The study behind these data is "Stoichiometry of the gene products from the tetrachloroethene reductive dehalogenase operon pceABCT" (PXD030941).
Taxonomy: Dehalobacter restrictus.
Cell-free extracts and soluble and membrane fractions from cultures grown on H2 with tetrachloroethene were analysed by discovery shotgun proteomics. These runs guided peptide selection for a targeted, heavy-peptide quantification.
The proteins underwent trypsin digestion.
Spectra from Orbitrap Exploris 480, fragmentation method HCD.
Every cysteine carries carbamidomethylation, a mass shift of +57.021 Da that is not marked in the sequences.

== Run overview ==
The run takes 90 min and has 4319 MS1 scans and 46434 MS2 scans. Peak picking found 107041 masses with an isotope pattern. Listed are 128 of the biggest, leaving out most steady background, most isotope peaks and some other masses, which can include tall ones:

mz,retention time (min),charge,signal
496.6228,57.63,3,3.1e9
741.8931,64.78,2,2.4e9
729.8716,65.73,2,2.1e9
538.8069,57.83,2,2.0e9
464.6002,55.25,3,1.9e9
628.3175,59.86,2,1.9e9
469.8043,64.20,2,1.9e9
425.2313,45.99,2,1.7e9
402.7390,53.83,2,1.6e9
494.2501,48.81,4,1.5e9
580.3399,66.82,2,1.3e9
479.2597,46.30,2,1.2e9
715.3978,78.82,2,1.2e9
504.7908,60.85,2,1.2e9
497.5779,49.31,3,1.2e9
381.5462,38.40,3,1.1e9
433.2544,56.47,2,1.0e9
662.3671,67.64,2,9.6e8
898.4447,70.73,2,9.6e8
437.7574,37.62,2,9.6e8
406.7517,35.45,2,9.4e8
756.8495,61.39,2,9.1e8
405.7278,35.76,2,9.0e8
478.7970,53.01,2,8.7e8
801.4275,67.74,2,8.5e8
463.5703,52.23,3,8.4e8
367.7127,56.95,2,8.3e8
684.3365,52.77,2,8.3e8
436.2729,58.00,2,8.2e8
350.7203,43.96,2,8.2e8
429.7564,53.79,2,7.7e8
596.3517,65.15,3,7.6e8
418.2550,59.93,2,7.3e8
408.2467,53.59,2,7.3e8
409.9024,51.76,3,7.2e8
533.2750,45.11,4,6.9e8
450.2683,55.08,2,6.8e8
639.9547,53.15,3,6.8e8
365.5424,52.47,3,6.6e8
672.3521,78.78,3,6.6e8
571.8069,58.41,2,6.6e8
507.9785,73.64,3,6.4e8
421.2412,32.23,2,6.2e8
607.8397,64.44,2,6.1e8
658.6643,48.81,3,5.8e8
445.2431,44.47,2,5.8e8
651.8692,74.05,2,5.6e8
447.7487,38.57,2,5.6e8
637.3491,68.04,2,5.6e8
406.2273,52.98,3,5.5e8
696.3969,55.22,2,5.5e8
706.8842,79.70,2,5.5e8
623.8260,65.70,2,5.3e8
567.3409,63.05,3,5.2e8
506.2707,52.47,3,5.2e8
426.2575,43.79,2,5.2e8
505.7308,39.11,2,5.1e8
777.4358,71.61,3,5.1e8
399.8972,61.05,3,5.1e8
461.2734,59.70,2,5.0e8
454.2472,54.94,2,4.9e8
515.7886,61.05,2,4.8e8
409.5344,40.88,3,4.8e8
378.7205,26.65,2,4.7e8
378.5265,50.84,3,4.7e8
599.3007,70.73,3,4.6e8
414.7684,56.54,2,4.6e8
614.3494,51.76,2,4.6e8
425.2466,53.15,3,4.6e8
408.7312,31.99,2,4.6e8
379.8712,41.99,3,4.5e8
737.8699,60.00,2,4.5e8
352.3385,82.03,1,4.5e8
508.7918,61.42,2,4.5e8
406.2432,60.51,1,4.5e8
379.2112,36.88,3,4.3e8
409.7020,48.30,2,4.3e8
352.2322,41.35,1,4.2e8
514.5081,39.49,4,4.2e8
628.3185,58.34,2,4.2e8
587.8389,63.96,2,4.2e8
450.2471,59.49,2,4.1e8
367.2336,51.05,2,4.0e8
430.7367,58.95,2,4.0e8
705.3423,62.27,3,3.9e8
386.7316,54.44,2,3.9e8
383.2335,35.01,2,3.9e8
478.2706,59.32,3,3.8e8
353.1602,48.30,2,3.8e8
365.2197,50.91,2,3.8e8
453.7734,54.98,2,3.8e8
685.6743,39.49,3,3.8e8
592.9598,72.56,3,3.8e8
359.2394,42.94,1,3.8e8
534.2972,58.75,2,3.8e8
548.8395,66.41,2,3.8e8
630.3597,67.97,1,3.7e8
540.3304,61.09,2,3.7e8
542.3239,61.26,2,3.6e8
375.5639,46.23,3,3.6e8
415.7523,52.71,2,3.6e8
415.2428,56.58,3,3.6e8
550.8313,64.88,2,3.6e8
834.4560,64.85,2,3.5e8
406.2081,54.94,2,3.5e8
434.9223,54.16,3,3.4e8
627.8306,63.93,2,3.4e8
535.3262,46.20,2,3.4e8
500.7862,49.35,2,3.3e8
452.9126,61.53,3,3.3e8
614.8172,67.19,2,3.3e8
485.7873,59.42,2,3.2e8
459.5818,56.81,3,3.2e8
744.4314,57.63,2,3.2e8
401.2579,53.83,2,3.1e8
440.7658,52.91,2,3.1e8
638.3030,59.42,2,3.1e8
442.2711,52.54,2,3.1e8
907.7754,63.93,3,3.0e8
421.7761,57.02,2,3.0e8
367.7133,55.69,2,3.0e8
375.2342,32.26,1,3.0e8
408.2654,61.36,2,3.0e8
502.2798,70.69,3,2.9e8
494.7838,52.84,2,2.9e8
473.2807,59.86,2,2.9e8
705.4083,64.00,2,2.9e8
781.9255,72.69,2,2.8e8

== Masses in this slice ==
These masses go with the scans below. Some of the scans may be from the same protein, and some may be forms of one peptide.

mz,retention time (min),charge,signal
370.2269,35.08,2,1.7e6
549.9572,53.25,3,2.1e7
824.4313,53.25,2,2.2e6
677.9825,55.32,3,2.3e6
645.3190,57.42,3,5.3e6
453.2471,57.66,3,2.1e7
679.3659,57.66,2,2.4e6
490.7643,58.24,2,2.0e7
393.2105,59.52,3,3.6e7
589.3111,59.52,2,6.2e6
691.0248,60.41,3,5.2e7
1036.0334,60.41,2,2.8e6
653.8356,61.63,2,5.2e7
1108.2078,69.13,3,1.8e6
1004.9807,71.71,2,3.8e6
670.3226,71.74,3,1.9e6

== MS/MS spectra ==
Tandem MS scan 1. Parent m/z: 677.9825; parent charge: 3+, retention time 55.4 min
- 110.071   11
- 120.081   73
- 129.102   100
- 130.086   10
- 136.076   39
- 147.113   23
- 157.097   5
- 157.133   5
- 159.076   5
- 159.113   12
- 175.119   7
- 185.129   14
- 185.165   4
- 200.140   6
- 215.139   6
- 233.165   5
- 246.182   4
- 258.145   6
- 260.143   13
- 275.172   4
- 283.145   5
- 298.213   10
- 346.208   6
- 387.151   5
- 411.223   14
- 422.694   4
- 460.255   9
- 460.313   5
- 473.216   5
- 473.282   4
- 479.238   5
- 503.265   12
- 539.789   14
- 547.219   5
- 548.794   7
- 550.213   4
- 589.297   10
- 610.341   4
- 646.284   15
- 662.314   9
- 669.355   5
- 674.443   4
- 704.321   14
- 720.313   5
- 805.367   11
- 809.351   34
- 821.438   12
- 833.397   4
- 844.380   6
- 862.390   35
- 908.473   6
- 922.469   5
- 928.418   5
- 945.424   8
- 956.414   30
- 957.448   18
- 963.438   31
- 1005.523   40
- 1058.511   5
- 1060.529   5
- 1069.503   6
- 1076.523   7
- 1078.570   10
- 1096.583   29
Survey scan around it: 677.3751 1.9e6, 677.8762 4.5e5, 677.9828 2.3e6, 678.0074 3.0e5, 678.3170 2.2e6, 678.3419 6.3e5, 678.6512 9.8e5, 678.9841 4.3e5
Interpreted peaks: y1 +K (147.113), y2 +Q (275.172), y3 +A (346.208), y4 +N (460.255), y5 +E (589.297), y6 +D (704.321), y7 +T (805.367), y8 +G (862.390), y9 +T (963.438), y10 +L (1076.523), b2 +MK (260.143), b5 +GDD (547.219), b6 +V (646.284), b7 +Y (809.351), b8 +F (956.414), b9 +L (1069.503), y1-18 (129.102), y1-17 (130.086), y2-17 (258.145), y8-18 (844.380), y8-18(2+) (422.694), y9-18 (945.424), y9-18(2+) (473.216), y10-18 (1058.511), a8 (928.418), int. TG (159.076), int. LT (215.139), int. GDDV (387.151), imm(F) (120.081), imm(Y) (136.076)
Interpretation: MKGDDVYFLTGTDENAQK
Confidence: 99%

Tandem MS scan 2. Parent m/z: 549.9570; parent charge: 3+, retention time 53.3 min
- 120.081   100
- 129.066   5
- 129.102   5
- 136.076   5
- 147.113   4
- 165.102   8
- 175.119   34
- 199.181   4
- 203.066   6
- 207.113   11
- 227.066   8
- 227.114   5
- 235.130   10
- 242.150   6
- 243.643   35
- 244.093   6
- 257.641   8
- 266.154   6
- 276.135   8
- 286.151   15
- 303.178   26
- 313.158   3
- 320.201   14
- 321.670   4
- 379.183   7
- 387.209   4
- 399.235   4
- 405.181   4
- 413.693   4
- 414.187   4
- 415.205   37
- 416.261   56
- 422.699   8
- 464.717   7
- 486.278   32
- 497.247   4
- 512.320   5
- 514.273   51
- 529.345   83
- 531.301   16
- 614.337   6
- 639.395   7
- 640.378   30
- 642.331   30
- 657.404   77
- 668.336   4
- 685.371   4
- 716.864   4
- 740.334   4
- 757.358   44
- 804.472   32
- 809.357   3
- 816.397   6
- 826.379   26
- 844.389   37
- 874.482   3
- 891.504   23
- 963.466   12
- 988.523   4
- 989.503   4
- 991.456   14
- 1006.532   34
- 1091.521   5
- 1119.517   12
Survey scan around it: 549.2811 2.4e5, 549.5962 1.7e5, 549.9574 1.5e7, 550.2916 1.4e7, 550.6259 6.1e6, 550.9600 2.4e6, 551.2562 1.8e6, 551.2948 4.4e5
Interpreted peaks: y1 +R (175.119), y2 +Q (303.178), y3 +I (416.261), y4 +L (529.345), y5 +Q (657.404), y6 +F (804.472), y7 +S (891.504), y8 +D (1006.532), b4 (415.205), b5 +V (514.273), b5(2+) (257.641), b6 +Q (642.331), b6(2+) (321.670), b7 +D (757.358), b7(2+) (379.183), b8 +S (844.389), b8(2+) (422.699), b9 +F (991.456), b10 +Q (1119.517), y2-17 (286.151), y3-17 (399.235), y4-17 (512.320), y5-17 (640.378), y7-17 (874.482), y8-18 (988.523), y8-17 (989.503), b2-17 (227.114), b5-17 (497.247), b6-17(2+) (313.158), b7-17 (740.334), b8-18 (826.379), b8-18(2+) (413.693), b8-17(2+) (414.187), a4 (387.209), a5 (486.278), a6 (614.337), a8 (816.397), a9 (963.466), a10 (1091.521), int. DS (203.066), int. QL (242.150), int. QD (244.093), int. FQ (276.135), imm(F) (120.081)
Interpretation: SRGNVQDSFQLIQR
Confidence: 99%

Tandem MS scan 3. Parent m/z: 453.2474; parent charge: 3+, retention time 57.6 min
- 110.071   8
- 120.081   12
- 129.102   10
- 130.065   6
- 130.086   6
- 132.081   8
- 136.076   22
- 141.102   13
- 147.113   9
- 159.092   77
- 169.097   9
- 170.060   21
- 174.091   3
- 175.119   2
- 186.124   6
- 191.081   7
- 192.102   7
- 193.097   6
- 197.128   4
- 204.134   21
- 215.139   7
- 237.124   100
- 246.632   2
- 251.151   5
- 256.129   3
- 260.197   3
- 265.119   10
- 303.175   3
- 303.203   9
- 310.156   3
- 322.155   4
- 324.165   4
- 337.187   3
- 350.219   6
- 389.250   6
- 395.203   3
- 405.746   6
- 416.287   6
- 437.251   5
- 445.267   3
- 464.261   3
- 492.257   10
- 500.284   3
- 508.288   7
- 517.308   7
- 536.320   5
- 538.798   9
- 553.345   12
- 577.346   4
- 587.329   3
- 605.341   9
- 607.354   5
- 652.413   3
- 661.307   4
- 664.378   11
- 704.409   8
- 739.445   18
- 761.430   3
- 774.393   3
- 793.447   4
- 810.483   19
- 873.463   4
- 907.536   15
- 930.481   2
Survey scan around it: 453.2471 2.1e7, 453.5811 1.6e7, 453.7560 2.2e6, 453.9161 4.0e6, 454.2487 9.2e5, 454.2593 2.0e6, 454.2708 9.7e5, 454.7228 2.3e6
Interpreted peaks: y1 +K (147.113), y2 +G (204.134), y3 +V (303.203), y4 +L (416.287), y5 +H (553.345), y6 +V (652.413), y7 +S (739.445), y8 +A (810.483), y8(2+) (405.746), y9 +P (907.536), b2 +TY (265.119), y1-18 (129.102), y1-17 (130.086), y2-18 (186.124), y5-17 (536.320), y9-18(2+) (445.267), y10-17(2+) (538.798), a2 (237.124), int. PA-28 (141.102), int. PA (169.097), int. HL (251.151), int. PAS (256.129), int. SVH (324.165), int. VHL (350.219), int. ASVH (395.203), int. SVHL (437.251), int. PASVH (492.257), int. PASVHL (605.341), imm(H) (110.071), imm(Y) (136.076), imm(W) (159.092)
Interpretation: TYWPASVHLVGK
Confidence: 99%

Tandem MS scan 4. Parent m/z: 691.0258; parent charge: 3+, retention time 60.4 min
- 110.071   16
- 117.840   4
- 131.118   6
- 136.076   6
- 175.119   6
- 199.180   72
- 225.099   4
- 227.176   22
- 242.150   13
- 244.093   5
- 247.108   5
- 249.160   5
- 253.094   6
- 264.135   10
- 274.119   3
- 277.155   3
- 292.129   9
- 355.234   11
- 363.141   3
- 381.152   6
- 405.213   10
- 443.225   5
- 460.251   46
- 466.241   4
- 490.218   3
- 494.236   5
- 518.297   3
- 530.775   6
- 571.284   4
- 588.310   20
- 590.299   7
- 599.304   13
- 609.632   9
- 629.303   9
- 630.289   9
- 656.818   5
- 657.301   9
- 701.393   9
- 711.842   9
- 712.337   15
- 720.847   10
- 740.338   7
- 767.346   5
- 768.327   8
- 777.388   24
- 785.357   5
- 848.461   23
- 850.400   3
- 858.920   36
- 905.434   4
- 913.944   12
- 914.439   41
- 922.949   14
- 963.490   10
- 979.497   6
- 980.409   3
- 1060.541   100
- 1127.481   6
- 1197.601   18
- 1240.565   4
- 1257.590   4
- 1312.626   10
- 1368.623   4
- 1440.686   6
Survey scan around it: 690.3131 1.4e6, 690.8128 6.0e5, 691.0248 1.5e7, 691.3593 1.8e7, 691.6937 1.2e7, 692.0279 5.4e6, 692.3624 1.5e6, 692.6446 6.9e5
Interpreted peaks: y1 +R (175.119), y4 +PTS (460.251), y5 +Q (588.310), y6 +I (701.393), y7 +F (848.461), y8 +D (963.490), y9 +P (1060.541), y9(2+) (530.775), y10 +H (1197.601), y10(2+) (599.304), y11 +D (1312.626), y11(2+) (656.818), y12 +Q (1440.686), y12(2+) (720.847), y13(2+) +I (777.388), y14(2+) +Y (858.920), y15(2+) +Q (922.949), y16(2+) +L (979.497), b2 +LL (227.176), b3 +Q (355.234), b4 +Y (518.297), y4-17 (443.225), y5-17 (571.284), y10-18(2+) (590.299), y12-18(2+) (711.842), y12-17(2+) (712.337), y14-17(2+) (850.400), y15-18(2+) (913.944), y15-17(2+) (914.439), a2 (199.180), int. DH-28 (225.099), int. LQ (242.150), int. QD (244.093), int. YI-28 (249.160), int. DH (253.094), int. QY-28 (264.135), int. YI (277.155), int. QY (292.129), int. QDH (381.152), int. LQY (405.213), int. IQDH (494.236), imm(H) (110.071), imm(Y) (136.076)
Interpretation: LLQYIQDHPDFIQPTSR
Confidence: 99%

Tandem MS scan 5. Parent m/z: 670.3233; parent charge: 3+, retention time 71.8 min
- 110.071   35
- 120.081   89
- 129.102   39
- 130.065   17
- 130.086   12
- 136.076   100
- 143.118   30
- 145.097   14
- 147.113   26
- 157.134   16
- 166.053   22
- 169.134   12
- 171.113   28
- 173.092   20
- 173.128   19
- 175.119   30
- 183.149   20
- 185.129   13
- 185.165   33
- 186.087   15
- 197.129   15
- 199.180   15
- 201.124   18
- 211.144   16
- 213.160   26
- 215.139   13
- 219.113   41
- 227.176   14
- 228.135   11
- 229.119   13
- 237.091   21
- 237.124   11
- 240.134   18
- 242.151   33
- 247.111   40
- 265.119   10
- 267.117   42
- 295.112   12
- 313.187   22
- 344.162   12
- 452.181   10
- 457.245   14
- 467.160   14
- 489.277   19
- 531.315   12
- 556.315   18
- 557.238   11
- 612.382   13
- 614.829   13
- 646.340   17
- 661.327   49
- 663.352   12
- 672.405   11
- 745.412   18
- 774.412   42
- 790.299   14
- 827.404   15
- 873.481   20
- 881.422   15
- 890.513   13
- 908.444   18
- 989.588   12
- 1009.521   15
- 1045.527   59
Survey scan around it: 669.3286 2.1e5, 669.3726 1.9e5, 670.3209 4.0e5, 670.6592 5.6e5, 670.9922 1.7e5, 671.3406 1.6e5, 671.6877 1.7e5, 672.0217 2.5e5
Interpreted peaks: y1 +K (147.113), y5 (531.315), y6 +D (646.340), y7 +V (745.412), y9 +TY (1009.521), b2 +TA (173.092), b8 (790.299), y1-18 (129.102), y1-17 (130.086), a2 (145.097), imm(Y) (136.076)
Interpretation: TAENAGMDPLTYVDGIVDK
Confidence: 90%

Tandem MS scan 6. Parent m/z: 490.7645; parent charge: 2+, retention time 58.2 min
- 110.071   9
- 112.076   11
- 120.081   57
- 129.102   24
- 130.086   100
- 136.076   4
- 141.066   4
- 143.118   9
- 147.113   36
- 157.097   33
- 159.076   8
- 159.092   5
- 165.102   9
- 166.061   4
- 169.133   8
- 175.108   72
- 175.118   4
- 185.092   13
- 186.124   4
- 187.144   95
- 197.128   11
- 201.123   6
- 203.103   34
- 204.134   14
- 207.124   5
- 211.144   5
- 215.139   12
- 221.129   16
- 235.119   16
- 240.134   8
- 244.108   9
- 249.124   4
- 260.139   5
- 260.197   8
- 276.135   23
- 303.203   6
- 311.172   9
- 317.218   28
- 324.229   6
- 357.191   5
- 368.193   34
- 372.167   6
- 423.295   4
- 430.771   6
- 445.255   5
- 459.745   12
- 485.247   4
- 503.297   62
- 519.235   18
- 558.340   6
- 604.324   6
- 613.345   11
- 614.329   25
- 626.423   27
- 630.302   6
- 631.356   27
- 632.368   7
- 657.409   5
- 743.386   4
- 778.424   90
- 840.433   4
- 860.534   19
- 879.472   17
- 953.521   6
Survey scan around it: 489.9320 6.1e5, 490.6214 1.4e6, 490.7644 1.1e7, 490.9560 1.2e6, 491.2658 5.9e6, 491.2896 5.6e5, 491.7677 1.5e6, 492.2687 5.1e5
Interpreted peaks: y1 +K (147.113), y2 +I (260.197), y3 +G (317.218), y4 +W (503.297), y5 +Q (631.356), y6 +F (778.424), y7 +T (879.472), b2 +TT (203.103), y1-18 (129.102), y1-17 (130.086), y5-17 (614.329), b2-18 (185.092), a2 (175.108), int. TF-28 (221.129), int. WG (244.108), int. TF (249.124), int. FQ (276.135), int. WGI (357.191), int. QWG (372.167), int. QWGI (485.247), int. FQWG (519.235), imm(F) (120.081), imm(W) (159.092)
Interpretation: TTFQWGIK
Confidence: 99%

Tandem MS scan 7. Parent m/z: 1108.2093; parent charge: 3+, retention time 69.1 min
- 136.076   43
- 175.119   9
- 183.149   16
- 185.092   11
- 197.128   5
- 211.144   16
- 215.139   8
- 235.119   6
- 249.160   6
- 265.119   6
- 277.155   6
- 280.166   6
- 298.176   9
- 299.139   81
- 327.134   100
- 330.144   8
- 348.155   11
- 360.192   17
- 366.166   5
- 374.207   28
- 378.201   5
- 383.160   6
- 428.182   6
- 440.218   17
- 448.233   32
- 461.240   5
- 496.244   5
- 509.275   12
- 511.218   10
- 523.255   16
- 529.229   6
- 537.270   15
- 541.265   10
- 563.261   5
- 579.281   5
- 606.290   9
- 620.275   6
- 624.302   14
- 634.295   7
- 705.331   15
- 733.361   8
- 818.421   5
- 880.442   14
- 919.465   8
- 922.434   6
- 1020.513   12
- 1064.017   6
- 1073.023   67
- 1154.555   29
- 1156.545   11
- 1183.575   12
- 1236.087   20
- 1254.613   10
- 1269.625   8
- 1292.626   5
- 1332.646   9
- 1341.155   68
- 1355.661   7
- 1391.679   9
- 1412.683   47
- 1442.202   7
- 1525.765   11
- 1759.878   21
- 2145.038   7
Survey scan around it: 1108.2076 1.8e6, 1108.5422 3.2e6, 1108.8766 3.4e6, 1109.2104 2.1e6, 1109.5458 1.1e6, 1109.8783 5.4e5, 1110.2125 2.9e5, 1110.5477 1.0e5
Interpreted peaks: y1 +R (175.119), y4 +AMA (448.233), y5 +D (563.261), y6 +A (634.295), y7 +A (705.331), y8 +I (818.421), y9 +T (919.465), y10 +T (1020.513), y11 +Y (1183.575), y12 +A (1254.613), y13 +T (1355.661), y14 +G (1412.683), y15 +I (1525.765), y17 +PH (1759.878), y17(2+) (880.442), y21 (2145.038), y21(2+) (1073.023), y22(2+) +Y (1154.555), y23(2+) +Y (1236.087), y24(2+) +I (1292.626), y25(2+) +P (1341.155), y26(2+) +T (1391.679), y27(2+) +T (1442.202), b2 +YY (327.134), b3 +I (440.218), b4 +T (541.265), y21-18(2+) (1064.017), y25-17(2+) (1332.646), b4-18 (523.255), b5-18 (624.302), a2 (299.139), int. PI-28 (183.149), int. SP (185.092), int. IT-18 (197.128), int. PI (211.144), int. IT (215.139), int. PH (235.119), int. YI-28 (249.160), int. YT (265.119), int. YI (277.155), int. YTT-18 (348.155), int. YIT-18 (360.192), int. YTT (366.166), int. PIY (374.207), int. YIT (378.201), int. PIYY (537.270), int. PNSSPH (620.275), imm(Y) (136.076)
Interpretation: YYITTPIYYPNSSPHIGTAYTTIAADAMAR
Confidence: 99%

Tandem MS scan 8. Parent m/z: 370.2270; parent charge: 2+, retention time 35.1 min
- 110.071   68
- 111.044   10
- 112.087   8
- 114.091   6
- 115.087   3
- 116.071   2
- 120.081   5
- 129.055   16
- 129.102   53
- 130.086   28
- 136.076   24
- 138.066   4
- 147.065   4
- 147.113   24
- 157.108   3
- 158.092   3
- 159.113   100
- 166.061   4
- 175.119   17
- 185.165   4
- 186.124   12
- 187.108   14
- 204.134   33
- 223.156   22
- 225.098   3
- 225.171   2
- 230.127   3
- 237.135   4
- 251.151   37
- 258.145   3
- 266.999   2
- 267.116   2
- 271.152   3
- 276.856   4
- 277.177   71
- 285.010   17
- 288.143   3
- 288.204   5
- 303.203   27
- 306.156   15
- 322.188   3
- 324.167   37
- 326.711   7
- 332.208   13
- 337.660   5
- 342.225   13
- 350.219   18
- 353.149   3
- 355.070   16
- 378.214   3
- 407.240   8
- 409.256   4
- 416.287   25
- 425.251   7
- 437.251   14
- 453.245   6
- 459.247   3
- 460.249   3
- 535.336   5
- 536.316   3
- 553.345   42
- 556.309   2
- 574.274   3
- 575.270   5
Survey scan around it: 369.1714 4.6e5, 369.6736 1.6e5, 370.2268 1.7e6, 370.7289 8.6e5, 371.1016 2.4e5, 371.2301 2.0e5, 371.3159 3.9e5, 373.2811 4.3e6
Relative to scan 3, this peptide measures about 618.28 Da lighter. Recurring here: that scan's y1, y2, y3, y4 and y5.
Interpreted peaks: y1 +K (147.113), y2 +G (204.134), y3 +V (303.203), y4 +L (416.287), y5 +H (553.345), y5(2+) (277.177), y6(2+) +V (326.711), b2 +SV (187.108), b3 +H (324.167), b4 +L (437.251), b5 +V (536.316), y1-18 (129.102), y1-17 (130.086), y2-18 (186.124), b3-18 (306.156), a2 (159.113), a4 (409.256), int. HL-28 (223.156), int. VH (237.135), int. HL (251.151), int. VHL (350.219), int. HLVG (407.240), imm(H) (110.071)
Interpretation: SVHLVGK
Confidence: 99%

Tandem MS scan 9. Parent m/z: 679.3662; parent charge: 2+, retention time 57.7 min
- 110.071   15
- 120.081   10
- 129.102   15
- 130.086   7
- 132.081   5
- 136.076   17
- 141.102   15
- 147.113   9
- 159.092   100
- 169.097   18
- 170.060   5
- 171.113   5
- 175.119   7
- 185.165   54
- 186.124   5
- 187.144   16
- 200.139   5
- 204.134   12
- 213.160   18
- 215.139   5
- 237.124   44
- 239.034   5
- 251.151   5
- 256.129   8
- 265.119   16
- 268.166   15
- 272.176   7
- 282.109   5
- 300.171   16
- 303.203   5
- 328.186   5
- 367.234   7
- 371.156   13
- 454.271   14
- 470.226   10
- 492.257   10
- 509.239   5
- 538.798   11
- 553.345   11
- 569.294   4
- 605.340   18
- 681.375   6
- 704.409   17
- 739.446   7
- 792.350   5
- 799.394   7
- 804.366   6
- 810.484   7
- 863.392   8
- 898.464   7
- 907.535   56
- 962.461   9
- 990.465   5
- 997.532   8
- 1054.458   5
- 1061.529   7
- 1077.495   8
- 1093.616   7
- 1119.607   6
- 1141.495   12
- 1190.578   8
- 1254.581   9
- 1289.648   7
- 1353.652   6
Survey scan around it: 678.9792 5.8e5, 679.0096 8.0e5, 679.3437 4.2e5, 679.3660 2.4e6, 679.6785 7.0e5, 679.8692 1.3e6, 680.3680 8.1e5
Same neutral mass as scan 3, in a different charge state and at about the same time. Shared peaks include scan 3's b2, y1, y2, y3, y5, y7, y8 and y9.
Interpreted peaks: y1 +K (147.113), y2 +G (204.134), y3 +V (303.203), y5 +HL (553.345), y7 +SV (739.446), y8 +A (810.484), y9 +P (907.535), y9(2+) (454.271), y10 +W (1093.616), b2 +TY (265.119), y1-18 (129.102), y1-17 (130.086), y2-18 (186.124), y10-17(2+) (538.798), a2 (237.124), int. PA-28 (141.102), int. PA (169.097), int. HL (251.151), int. PAS (256.129), int. PASVH (492.257), int. PASVHL (605.340), imm(H) (110.071), imm(Y) (136.076), imm(W) (159.092)
Interpretation: TYWPASVHLVGK
Confidence: 99%
Probable co-eluting peptide: LVDSPAVVLSSYGTHSM[Oxidation]QK, 3+, precursor 679.01. Ions: b2 (213.160), b3 (328.186), y4 (509.239), y7 (804.366), y9 (1054.458), y10 (1141.495), y11 (1254.581), y12 (1353.652)

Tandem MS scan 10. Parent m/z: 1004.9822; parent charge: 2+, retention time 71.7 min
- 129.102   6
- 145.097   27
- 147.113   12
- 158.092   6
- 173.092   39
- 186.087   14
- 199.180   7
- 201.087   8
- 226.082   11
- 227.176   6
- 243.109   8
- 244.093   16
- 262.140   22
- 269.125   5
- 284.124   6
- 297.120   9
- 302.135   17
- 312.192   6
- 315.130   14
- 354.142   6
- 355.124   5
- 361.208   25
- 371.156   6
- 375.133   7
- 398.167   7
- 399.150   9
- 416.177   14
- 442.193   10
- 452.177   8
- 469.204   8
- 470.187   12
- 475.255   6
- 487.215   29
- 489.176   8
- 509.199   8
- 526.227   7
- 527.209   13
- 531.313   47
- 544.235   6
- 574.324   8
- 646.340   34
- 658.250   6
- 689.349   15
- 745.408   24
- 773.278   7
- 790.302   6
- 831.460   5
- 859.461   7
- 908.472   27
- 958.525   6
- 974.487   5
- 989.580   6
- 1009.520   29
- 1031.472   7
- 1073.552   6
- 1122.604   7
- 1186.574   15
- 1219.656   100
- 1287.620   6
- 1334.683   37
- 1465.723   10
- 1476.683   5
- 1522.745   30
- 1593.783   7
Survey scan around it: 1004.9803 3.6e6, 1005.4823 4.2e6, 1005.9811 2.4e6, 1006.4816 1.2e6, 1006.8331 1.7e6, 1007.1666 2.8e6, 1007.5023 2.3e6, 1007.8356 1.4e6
Same neutral mass as scan 5, in a different charge state and at about the same time. Shared peaks include that scan's b2, b8, y1, y5, y6, y7 and y9.
Interpreted peaks: y1 +K (147.113), y2 +D (262.140), y3 +V (361.208), y5 +GI (531.313), y6 +D (646.340), y7 +V (745.408), y8 +Y (908.472), y9 +T (1009.520), y10 +L (1122.604), y11 +P (1219.656), y12 +D (1334.683), y13 +M (1465.723), y14 +G (1522.745), y15 +A (1593.783), b2 +TA (173.092), b3 +E (302.135), b4 +N (416.177), b5 +A (487.215), b6 +G (544.235), b8 +MD (790.302), y1-18 (129.102), b3-18 (284.124), b4-18 (398.167), b4-17 (399.150), b5-18 (469.204), b5-17 (470.187), b6-18 (526.227), b6-17 (527.209), b7-17 (658.250), b8-17 (773.278), a2 (145.097), int. NA-28 (158.092), int. NA (186.087), int. AE (201.087), int. EN-18 (226.082), int. NAG (243.109), int. EN (244.093), int. AEN-18 (297.120), int. PLT (312.192), int. AEN (315.130), int. AGMD (375.133), int. PLTY (475.255), int. PLTYV (574.324), int. PLTYVD (689.349)
Interpretation: TAENAGMDPLTYVDGIVDK
Confidence: 99%

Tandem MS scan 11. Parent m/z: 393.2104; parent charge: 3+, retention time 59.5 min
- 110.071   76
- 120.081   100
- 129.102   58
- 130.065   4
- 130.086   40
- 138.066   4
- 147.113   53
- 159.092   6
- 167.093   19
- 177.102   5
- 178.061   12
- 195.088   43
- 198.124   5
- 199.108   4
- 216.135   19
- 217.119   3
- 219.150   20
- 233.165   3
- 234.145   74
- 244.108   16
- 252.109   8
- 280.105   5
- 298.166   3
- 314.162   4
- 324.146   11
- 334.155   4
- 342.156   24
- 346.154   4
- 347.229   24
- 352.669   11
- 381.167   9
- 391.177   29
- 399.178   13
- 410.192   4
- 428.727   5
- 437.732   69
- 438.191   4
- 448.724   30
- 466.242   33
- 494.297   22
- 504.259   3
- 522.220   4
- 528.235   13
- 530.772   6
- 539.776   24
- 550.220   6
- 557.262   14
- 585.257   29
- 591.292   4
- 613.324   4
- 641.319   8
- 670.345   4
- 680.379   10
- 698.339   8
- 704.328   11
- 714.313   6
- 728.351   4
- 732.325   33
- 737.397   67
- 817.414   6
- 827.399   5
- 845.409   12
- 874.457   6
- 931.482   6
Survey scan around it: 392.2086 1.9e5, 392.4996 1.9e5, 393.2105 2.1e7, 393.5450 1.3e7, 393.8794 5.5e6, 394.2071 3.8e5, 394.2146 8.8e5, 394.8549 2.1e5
Interpreted peaks: y1 +K (147.113), y2 +S (234.145), y3 +L (347.229), y4 +F (494.297), y5 +W (680.379), y6 +G (737.397), y7 +H (874.457), y7(2+) (437.732), y8 +G (931.482), y8(2+) (466.242), y9(2+) +F (539.776), y1-18 (129.102), y1-17 (130.086), y2-18 (216.135), y2-17 (217.119), y7-18(2+) (428.727), y9-18(2+) (530.772), a2 (219.150), int. GH-28 (167.093), int. GH (195.088), int. GW (244.108), int. GHG (252.109), int. WF (334.155), int. FGH (342.156), int. HGW (381.167), int. GWF (391.177), int. FGHG (399.178), int. GHGW (438.191), int. GWFL (504.259), int. HGWF (528.235), imm(H) (110.071), imm(F) (120.081), imm(W) (159.092)
Interpretation: VFGHGWFLSK
Confidence: 99%

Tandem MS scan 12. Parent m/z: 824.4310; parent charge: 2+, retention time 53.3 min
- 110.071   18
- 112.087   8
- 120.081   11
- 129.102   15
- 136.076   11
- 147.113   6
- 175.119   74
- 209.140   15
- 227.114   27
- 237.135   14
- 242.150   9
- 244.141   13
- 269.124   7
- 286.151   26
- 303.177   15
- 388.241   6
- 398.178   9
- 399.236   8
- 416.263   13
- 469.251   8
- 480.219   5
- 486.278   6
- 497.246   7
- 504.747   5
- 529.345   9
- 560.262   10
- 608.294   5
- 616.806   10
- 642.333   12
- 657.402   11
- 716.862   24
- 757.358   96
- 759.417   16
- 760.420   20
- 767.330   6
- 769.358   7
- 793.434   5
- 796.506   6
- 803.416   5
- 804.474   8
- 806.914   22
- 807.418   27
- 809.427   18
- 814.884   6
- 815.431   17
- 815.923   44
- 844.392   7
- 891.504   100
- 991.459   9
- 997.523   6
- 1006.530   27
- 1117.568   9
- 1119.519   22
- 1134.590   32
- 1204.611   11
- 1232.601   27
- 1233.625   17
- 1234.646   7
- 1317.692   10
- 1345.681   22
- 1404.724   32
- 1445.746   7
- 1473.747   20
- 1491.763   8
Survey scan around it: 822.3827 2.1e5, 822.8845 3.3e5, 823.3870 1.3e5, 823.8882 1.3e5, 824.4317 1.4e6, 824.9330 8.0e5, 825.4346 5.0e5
The same neutral mass as scan 2, at another charge and at about the same time. The peaks in common include that scan's y1, y2, y3, y4, y5, y6, y7 and y8.
Interpreted peaks: y1 +R (175.119), y2 +Q (303.177), y3 +I (416.263), y4 +L (529.345), y5 +Q (657.402), y6 +F (804.474), y7 +S (891.504), y8 +D (1006.530), y9 +Q (1134.590), y12 +GNV (1404.724), b2 +SR (244.141), b6 (642.333), b7 +D (757.358), b8 +S (844.392), b9 +F (991.459), b10 +Q (1119.519), b10(2+) (560.262), b11 +L (1232.601), b11(2+) (616.806), b12 +I (1345.681), b13 +Q (1473.747), y2-17 (286.151), y3-17 (399.236), y9-17 (1117.568), b2-17 (227.114), b4-17 (398.178), b5-17 (497.246), b11-17(2+) (608.294), a11 (1204.611), a12 (1317.692), a13 (1445.746), p-18(2+) (815.431), p-17(2+) (815.923), int. QL (242.150), imm(R-17) (112.087), imm(F) (120.081)
Interpretation: SRGNVQDSFQLIQR
Confidence: 99%

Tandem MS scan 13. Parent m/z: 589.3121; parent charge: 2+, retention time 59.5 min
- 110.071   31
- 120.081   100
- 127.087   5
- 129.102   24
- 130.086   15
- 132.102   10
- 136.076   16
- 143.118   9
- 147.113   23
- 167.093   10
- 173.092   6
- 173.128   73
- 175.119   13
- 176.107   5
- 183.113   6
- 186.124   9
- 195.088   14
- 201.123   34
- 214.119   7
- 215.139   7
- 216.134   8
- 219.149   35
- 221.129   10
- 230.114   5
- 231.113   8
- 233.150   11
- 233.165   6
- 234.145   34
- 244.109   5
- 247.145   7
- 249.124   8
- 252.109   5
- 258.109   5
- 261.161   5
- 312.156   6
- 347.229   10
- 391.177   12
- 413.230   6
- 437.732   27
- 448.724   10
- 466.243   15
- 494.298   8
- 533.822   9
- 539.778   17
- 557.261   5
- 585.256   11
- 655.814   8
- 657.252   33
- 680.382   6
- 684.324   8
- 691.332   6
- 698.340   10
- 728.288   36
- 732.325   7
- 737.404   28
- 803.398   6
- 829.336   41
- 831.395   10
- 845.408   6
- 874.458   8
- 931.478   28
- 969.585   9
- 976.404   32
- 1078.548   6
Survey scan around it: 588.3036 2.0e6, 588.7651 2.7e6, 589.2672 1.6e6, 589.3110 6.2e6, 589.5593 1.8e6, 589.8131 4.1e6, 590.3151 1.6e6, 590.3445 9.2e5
Same neutral mass as scan 11, at another charge and at about the same time. Shared peaks include that scan's y4, y5, y6, y7, y7(2+), y8, y8(2+) and y9(2+).
Interpreted peaks: y1 +K (147.113), y2 +S (234.145), y3 +L (347.229), y4 +F (494.298), y5 +W (680.382), y6 +G (737.404), y7 +H (874.458), y7(2+) (437.732), y8 +G (931.478), y8(2+) (466.243), y9 +F (1078.548), y9(2+) (539.778), b2 +VF (247.145), b6 (684.324), b7 +F (831.395), y1-18 (129.102), y1-17 (130.086), y2-18 (216.134), a2 (219.149), a7 (803.398), int. GH-28 (167.093), int. LS-28 (173.128), int. LS-18 (183.113), int. GH (195.088), int. LS (201.123), int. FL-28 (233.165), int. GW (244.109), int. GHG (252.109), int. FL (261.161), int. GWF (391.177), imm(H) (110.071), imm(F) (120.081)
Interpretation: VFGHGWFLSK
Confidence: 99%

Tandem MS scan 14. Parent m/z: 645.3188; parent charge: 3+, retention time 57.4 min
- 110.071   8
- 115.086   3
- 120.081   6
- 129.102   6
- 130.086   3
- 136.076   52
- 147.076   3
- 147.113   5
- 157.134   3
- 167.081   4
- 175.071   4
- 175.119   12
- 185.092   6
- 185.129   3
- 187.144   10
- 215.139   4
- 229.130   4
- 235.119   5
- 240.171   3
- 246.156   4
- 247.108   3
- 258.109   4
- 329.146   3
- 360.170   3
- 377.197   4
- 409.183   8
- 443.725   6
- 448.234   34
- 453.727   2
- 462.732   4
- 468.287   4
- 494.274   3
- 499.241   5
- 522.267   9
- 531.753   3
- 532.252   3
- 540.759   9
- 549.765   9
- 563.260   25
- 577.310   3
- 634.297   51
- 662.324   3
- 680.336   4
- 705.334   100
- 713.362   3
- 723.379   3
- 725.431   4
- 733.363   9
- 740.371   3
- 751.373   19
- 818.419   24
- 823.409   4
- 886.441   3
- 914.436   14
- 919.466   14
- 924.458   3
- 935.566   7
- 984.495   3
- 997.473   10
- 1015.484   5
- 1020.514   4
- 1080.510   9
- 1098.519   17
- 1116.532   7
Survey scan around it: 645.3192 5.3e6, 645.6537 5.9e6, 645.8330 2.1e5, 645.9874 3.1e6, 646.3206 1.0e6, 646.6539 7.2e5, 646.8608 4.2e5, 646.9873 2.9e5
Relative to scan 7, the neutral mass is about 1388.67 Da lighter. The peaks in common include that scan's y1, y4, y5, y6, y7, y8, y9 and y10.
Interpreted peaks: y1 +R (175.119), y2 +A (246.156), y3 +M (377.197), y4 +A (448.234), y5 +D (563.260), y6 +A (634.297), y7 +A (705.334), y8 +I (818.419), y9 +T (919.466), y10 +T (1020.514), b2 +SS (175.071), b4 +PH (409.183), b5 +I (522.267), b7 +GT (680.336), b8 +A (751.373), b9 +Y (914.436), b10 +T (1015.484), b11 +T (1116.532), y2-17 (229.130), y3-17 (360.170), y16-17(2+) (823.409), b7-18 (662.324), b8-18 (733.363), b10-18 (997.473), b10-18(2+) (499.241), b11-18 (1098.519), b11-18(2+) (549.765), a2 (147.076), a5 (494.274), a8 (723.379), a9 (886.441), int. IA-28 (157.134), int. SP-18 (167.081), int. SP (185.092), int. IA (185.129), int. TI-28 (187.144), int. TI (215.139), int. PH (235.119), int. AAD (258.109), int. AADA (329.146), int. PHIGTA (577.310), imm(H) (110.071), imm(Y) (136.076)
Interpretation: SSPHIGTAYTTIAADAMAR
Confidence: 99%

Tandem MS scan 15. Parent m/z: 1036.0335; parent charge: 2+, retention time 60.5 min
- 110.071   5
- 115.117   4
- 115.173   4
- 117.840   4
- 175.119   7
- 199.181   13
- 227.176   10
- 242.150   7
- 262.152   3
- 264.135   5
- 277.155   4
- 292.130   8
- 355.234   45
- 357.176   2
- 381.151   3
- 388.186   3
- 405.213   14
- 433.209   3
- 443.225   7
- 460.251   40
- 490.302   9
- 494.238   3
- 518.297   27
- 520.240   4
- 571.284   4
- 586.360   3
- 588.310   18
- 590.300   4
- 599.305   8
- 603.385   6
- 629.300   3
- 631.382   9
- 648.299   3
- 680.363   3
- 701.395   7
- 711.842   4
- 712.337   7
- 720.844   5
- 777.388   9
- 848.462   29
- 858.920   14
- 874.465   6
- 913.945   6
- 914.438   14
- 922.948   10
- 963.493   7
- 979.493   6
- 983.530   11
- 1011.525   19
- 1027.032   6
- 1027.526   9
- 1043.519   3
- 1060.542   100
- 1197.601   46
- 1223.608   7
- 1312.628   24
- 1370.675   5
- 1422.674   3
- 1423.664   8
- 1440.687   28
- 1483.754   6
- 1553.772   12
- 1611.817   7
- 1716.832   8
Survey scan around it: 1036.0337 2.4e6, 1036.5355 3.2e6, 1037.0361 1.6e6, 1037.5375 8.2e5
The same neutral mass as scan 4, at another charge and at about the same time. Shared peaks include scan 4's y10(2+), y11, y12, y12(2+), y13(2+), y14(2+), y15(2+) and y16(2+).
Interpreted peaks: y1 +R (175.119), y2 +S (262.152), y4 +PT (460.251), y5 +Q (588.310), y6 +I (701.395), y7 +F (848.462), y8 +D (963.493), y9 +P (1060.542), y10 +H (1197.601), y10(2+) (599.305), y11 +D (1312.628), y12 +Q (1440.687), y12(2+) (720.844), y13 +I (1553.772), y13(2+) (777.388), y14 +Y (1716.832), y14(2+) (858.920), y15(2+) +Q (922.948), y16(2+) +L (979.493), b2 +LL (227.176), b3 +Q (355.234), b4 +Y (518.297), b5 +I (631.382), b7 +QD (874.465), b8 +H (1011.525), b10 +PD (1223.608), b11 +F (1370.675), b12 +I (1483.754), b13 +Q (1611.817), y4-17 (443.225), y5-17 (571.284), y9-17 (1043.519), y10-18(2+) (590.300), y11-17(2+) (648.299), y12-18 (1422.674), y12-17 (1423.664), y12-18(2+) (711.842), y12-17(2+) (712.337), y15-18(2+) (913.945), y15-17(2+) (914.438), a2 (199.181), a4 (490.302), a5 (603.385), a8 (983.530), p-18(2+) (1027.032), p-17(2+) (1027.526), int. LQ (242.150), int. QY-28 (264.135), int. YI (277.155), int. QY (292.130), int. IQD (357.176), int. QDH (381.151), int. LQY (405.213), int. IQDH (494.238), int. YIQD (520.240), imm(H) (110.071)
Interpretation: LLQYIQDHPDFIQPTSR
Confidence: 99%

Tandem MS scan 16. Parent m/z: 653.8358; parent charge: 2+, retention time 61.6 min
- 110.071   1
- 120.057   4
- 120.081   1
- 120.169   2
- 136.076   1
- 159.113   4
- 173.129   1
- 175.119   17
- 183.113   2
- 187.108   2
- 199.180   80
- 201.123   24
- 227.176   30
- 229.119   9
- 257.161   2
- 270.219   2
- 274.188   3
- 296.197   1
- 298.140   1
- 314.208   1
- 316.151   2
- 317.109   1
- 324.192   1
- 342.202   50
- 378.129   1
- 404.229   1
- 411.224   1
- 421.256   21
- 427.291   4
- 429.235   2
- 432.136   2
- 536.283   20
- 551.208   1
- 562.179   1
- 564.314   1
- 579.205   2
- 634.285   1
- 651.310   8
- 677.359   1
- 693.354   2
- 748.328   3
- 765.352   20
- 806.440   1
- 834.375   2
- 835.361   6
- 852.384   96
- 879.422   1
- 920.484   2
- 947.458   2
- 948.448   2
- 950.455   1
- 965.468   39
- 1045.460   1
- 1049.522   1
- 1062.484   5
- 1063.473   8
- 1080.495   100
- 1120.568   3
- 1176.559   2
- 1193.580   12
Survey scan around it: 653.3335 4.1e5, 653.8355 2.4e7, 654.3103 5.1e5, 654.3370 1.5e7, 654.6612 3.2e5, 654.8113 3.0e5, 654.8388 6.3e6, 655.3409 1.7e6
Interpreted peaks: y1 +R (175.119), y2 +V (274.188), y3 +F (421.256), y4 +D (536.283), y5 +D (651.310), y6 +N (765.352), y7 +S (852.384), y8 +I (965.468), y9 +D (1080.495), y10 +L (1193.580), b2 +LL (227.176), b3 +D (342.202), y2-17 (257.161), y3-17 (404.229), y5-17 (634.285), y6-17 (748.328), y7-18 (834.375), y7-17 (835.361), y8-18 (947.458), y8-17 (948.448), y9-18 (1062.484), y9-17 (1063.473), y10-17 (1176.559), b3-18 (324.192), a2 (199.180), a3 (314.208), int. IS-28 (173.129), int. IS-18 (183.113), int. IS (201.123), int. LD (229.119), int. DIS-18 (298.140), int. DIS (316.151), int. SND (317.109), int. DDF (378.129), int. LDIS (429.235), int. SNDD (432.136), imm(F) (120.081)
Interpretation: LLDISNDDFVR
Confidence: 99%

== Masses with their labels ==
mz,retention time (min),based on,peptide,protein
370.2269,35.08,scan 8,SVHLVGK,metG
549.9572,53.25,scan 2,SRGNVQDSFQLIQR,metG
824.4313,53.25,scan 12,SRGNVQDSFQLIQR,metG
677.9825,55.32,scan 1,MKGDDVYFLTGTDENAQK,metG
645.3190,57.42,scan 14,SSPHIGTAYTTIAADAMAR,metG
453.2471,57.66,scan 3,TYWPASVHLVGK,metG
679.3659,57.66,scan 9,TYWPASVHLVGK,metG
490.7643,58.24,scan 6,TTFQWGIK,metG
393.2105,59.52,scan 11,VFGHGWFLSK,metG
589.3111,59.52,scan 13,VFGHGWFLSK,metG
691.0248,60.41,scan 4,LLQYIQDHPDFIQPTSR,metG
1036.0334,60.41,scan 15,LLQYIQDHPDFIQPTSR,metG
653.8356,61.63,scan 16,LLDISNDDFVR,metG
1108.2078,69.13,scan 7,YYITTPIYYPNSSPHIGTAYTTIAADAMAR,metG
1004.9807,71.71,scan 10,TAENAGMDPLTYVDGIVDK,metG
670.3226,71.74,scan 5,TAENAGMDPLTYVDGIVDK,metG

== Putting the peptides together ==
- Scans 1, 2, 3, 4, 5, 6, 7, 8, 9, 10, 11, 12, 13, 14, 15 and 16: 11 peptides of Methionine--tRNA ligase (metG, A0A857DEP2). These scans cover residues 3-32, 36-53, 57-75, 82-92, 170-186, 206-213, 246-257, 282-291 and 299-312 of its 665 residues.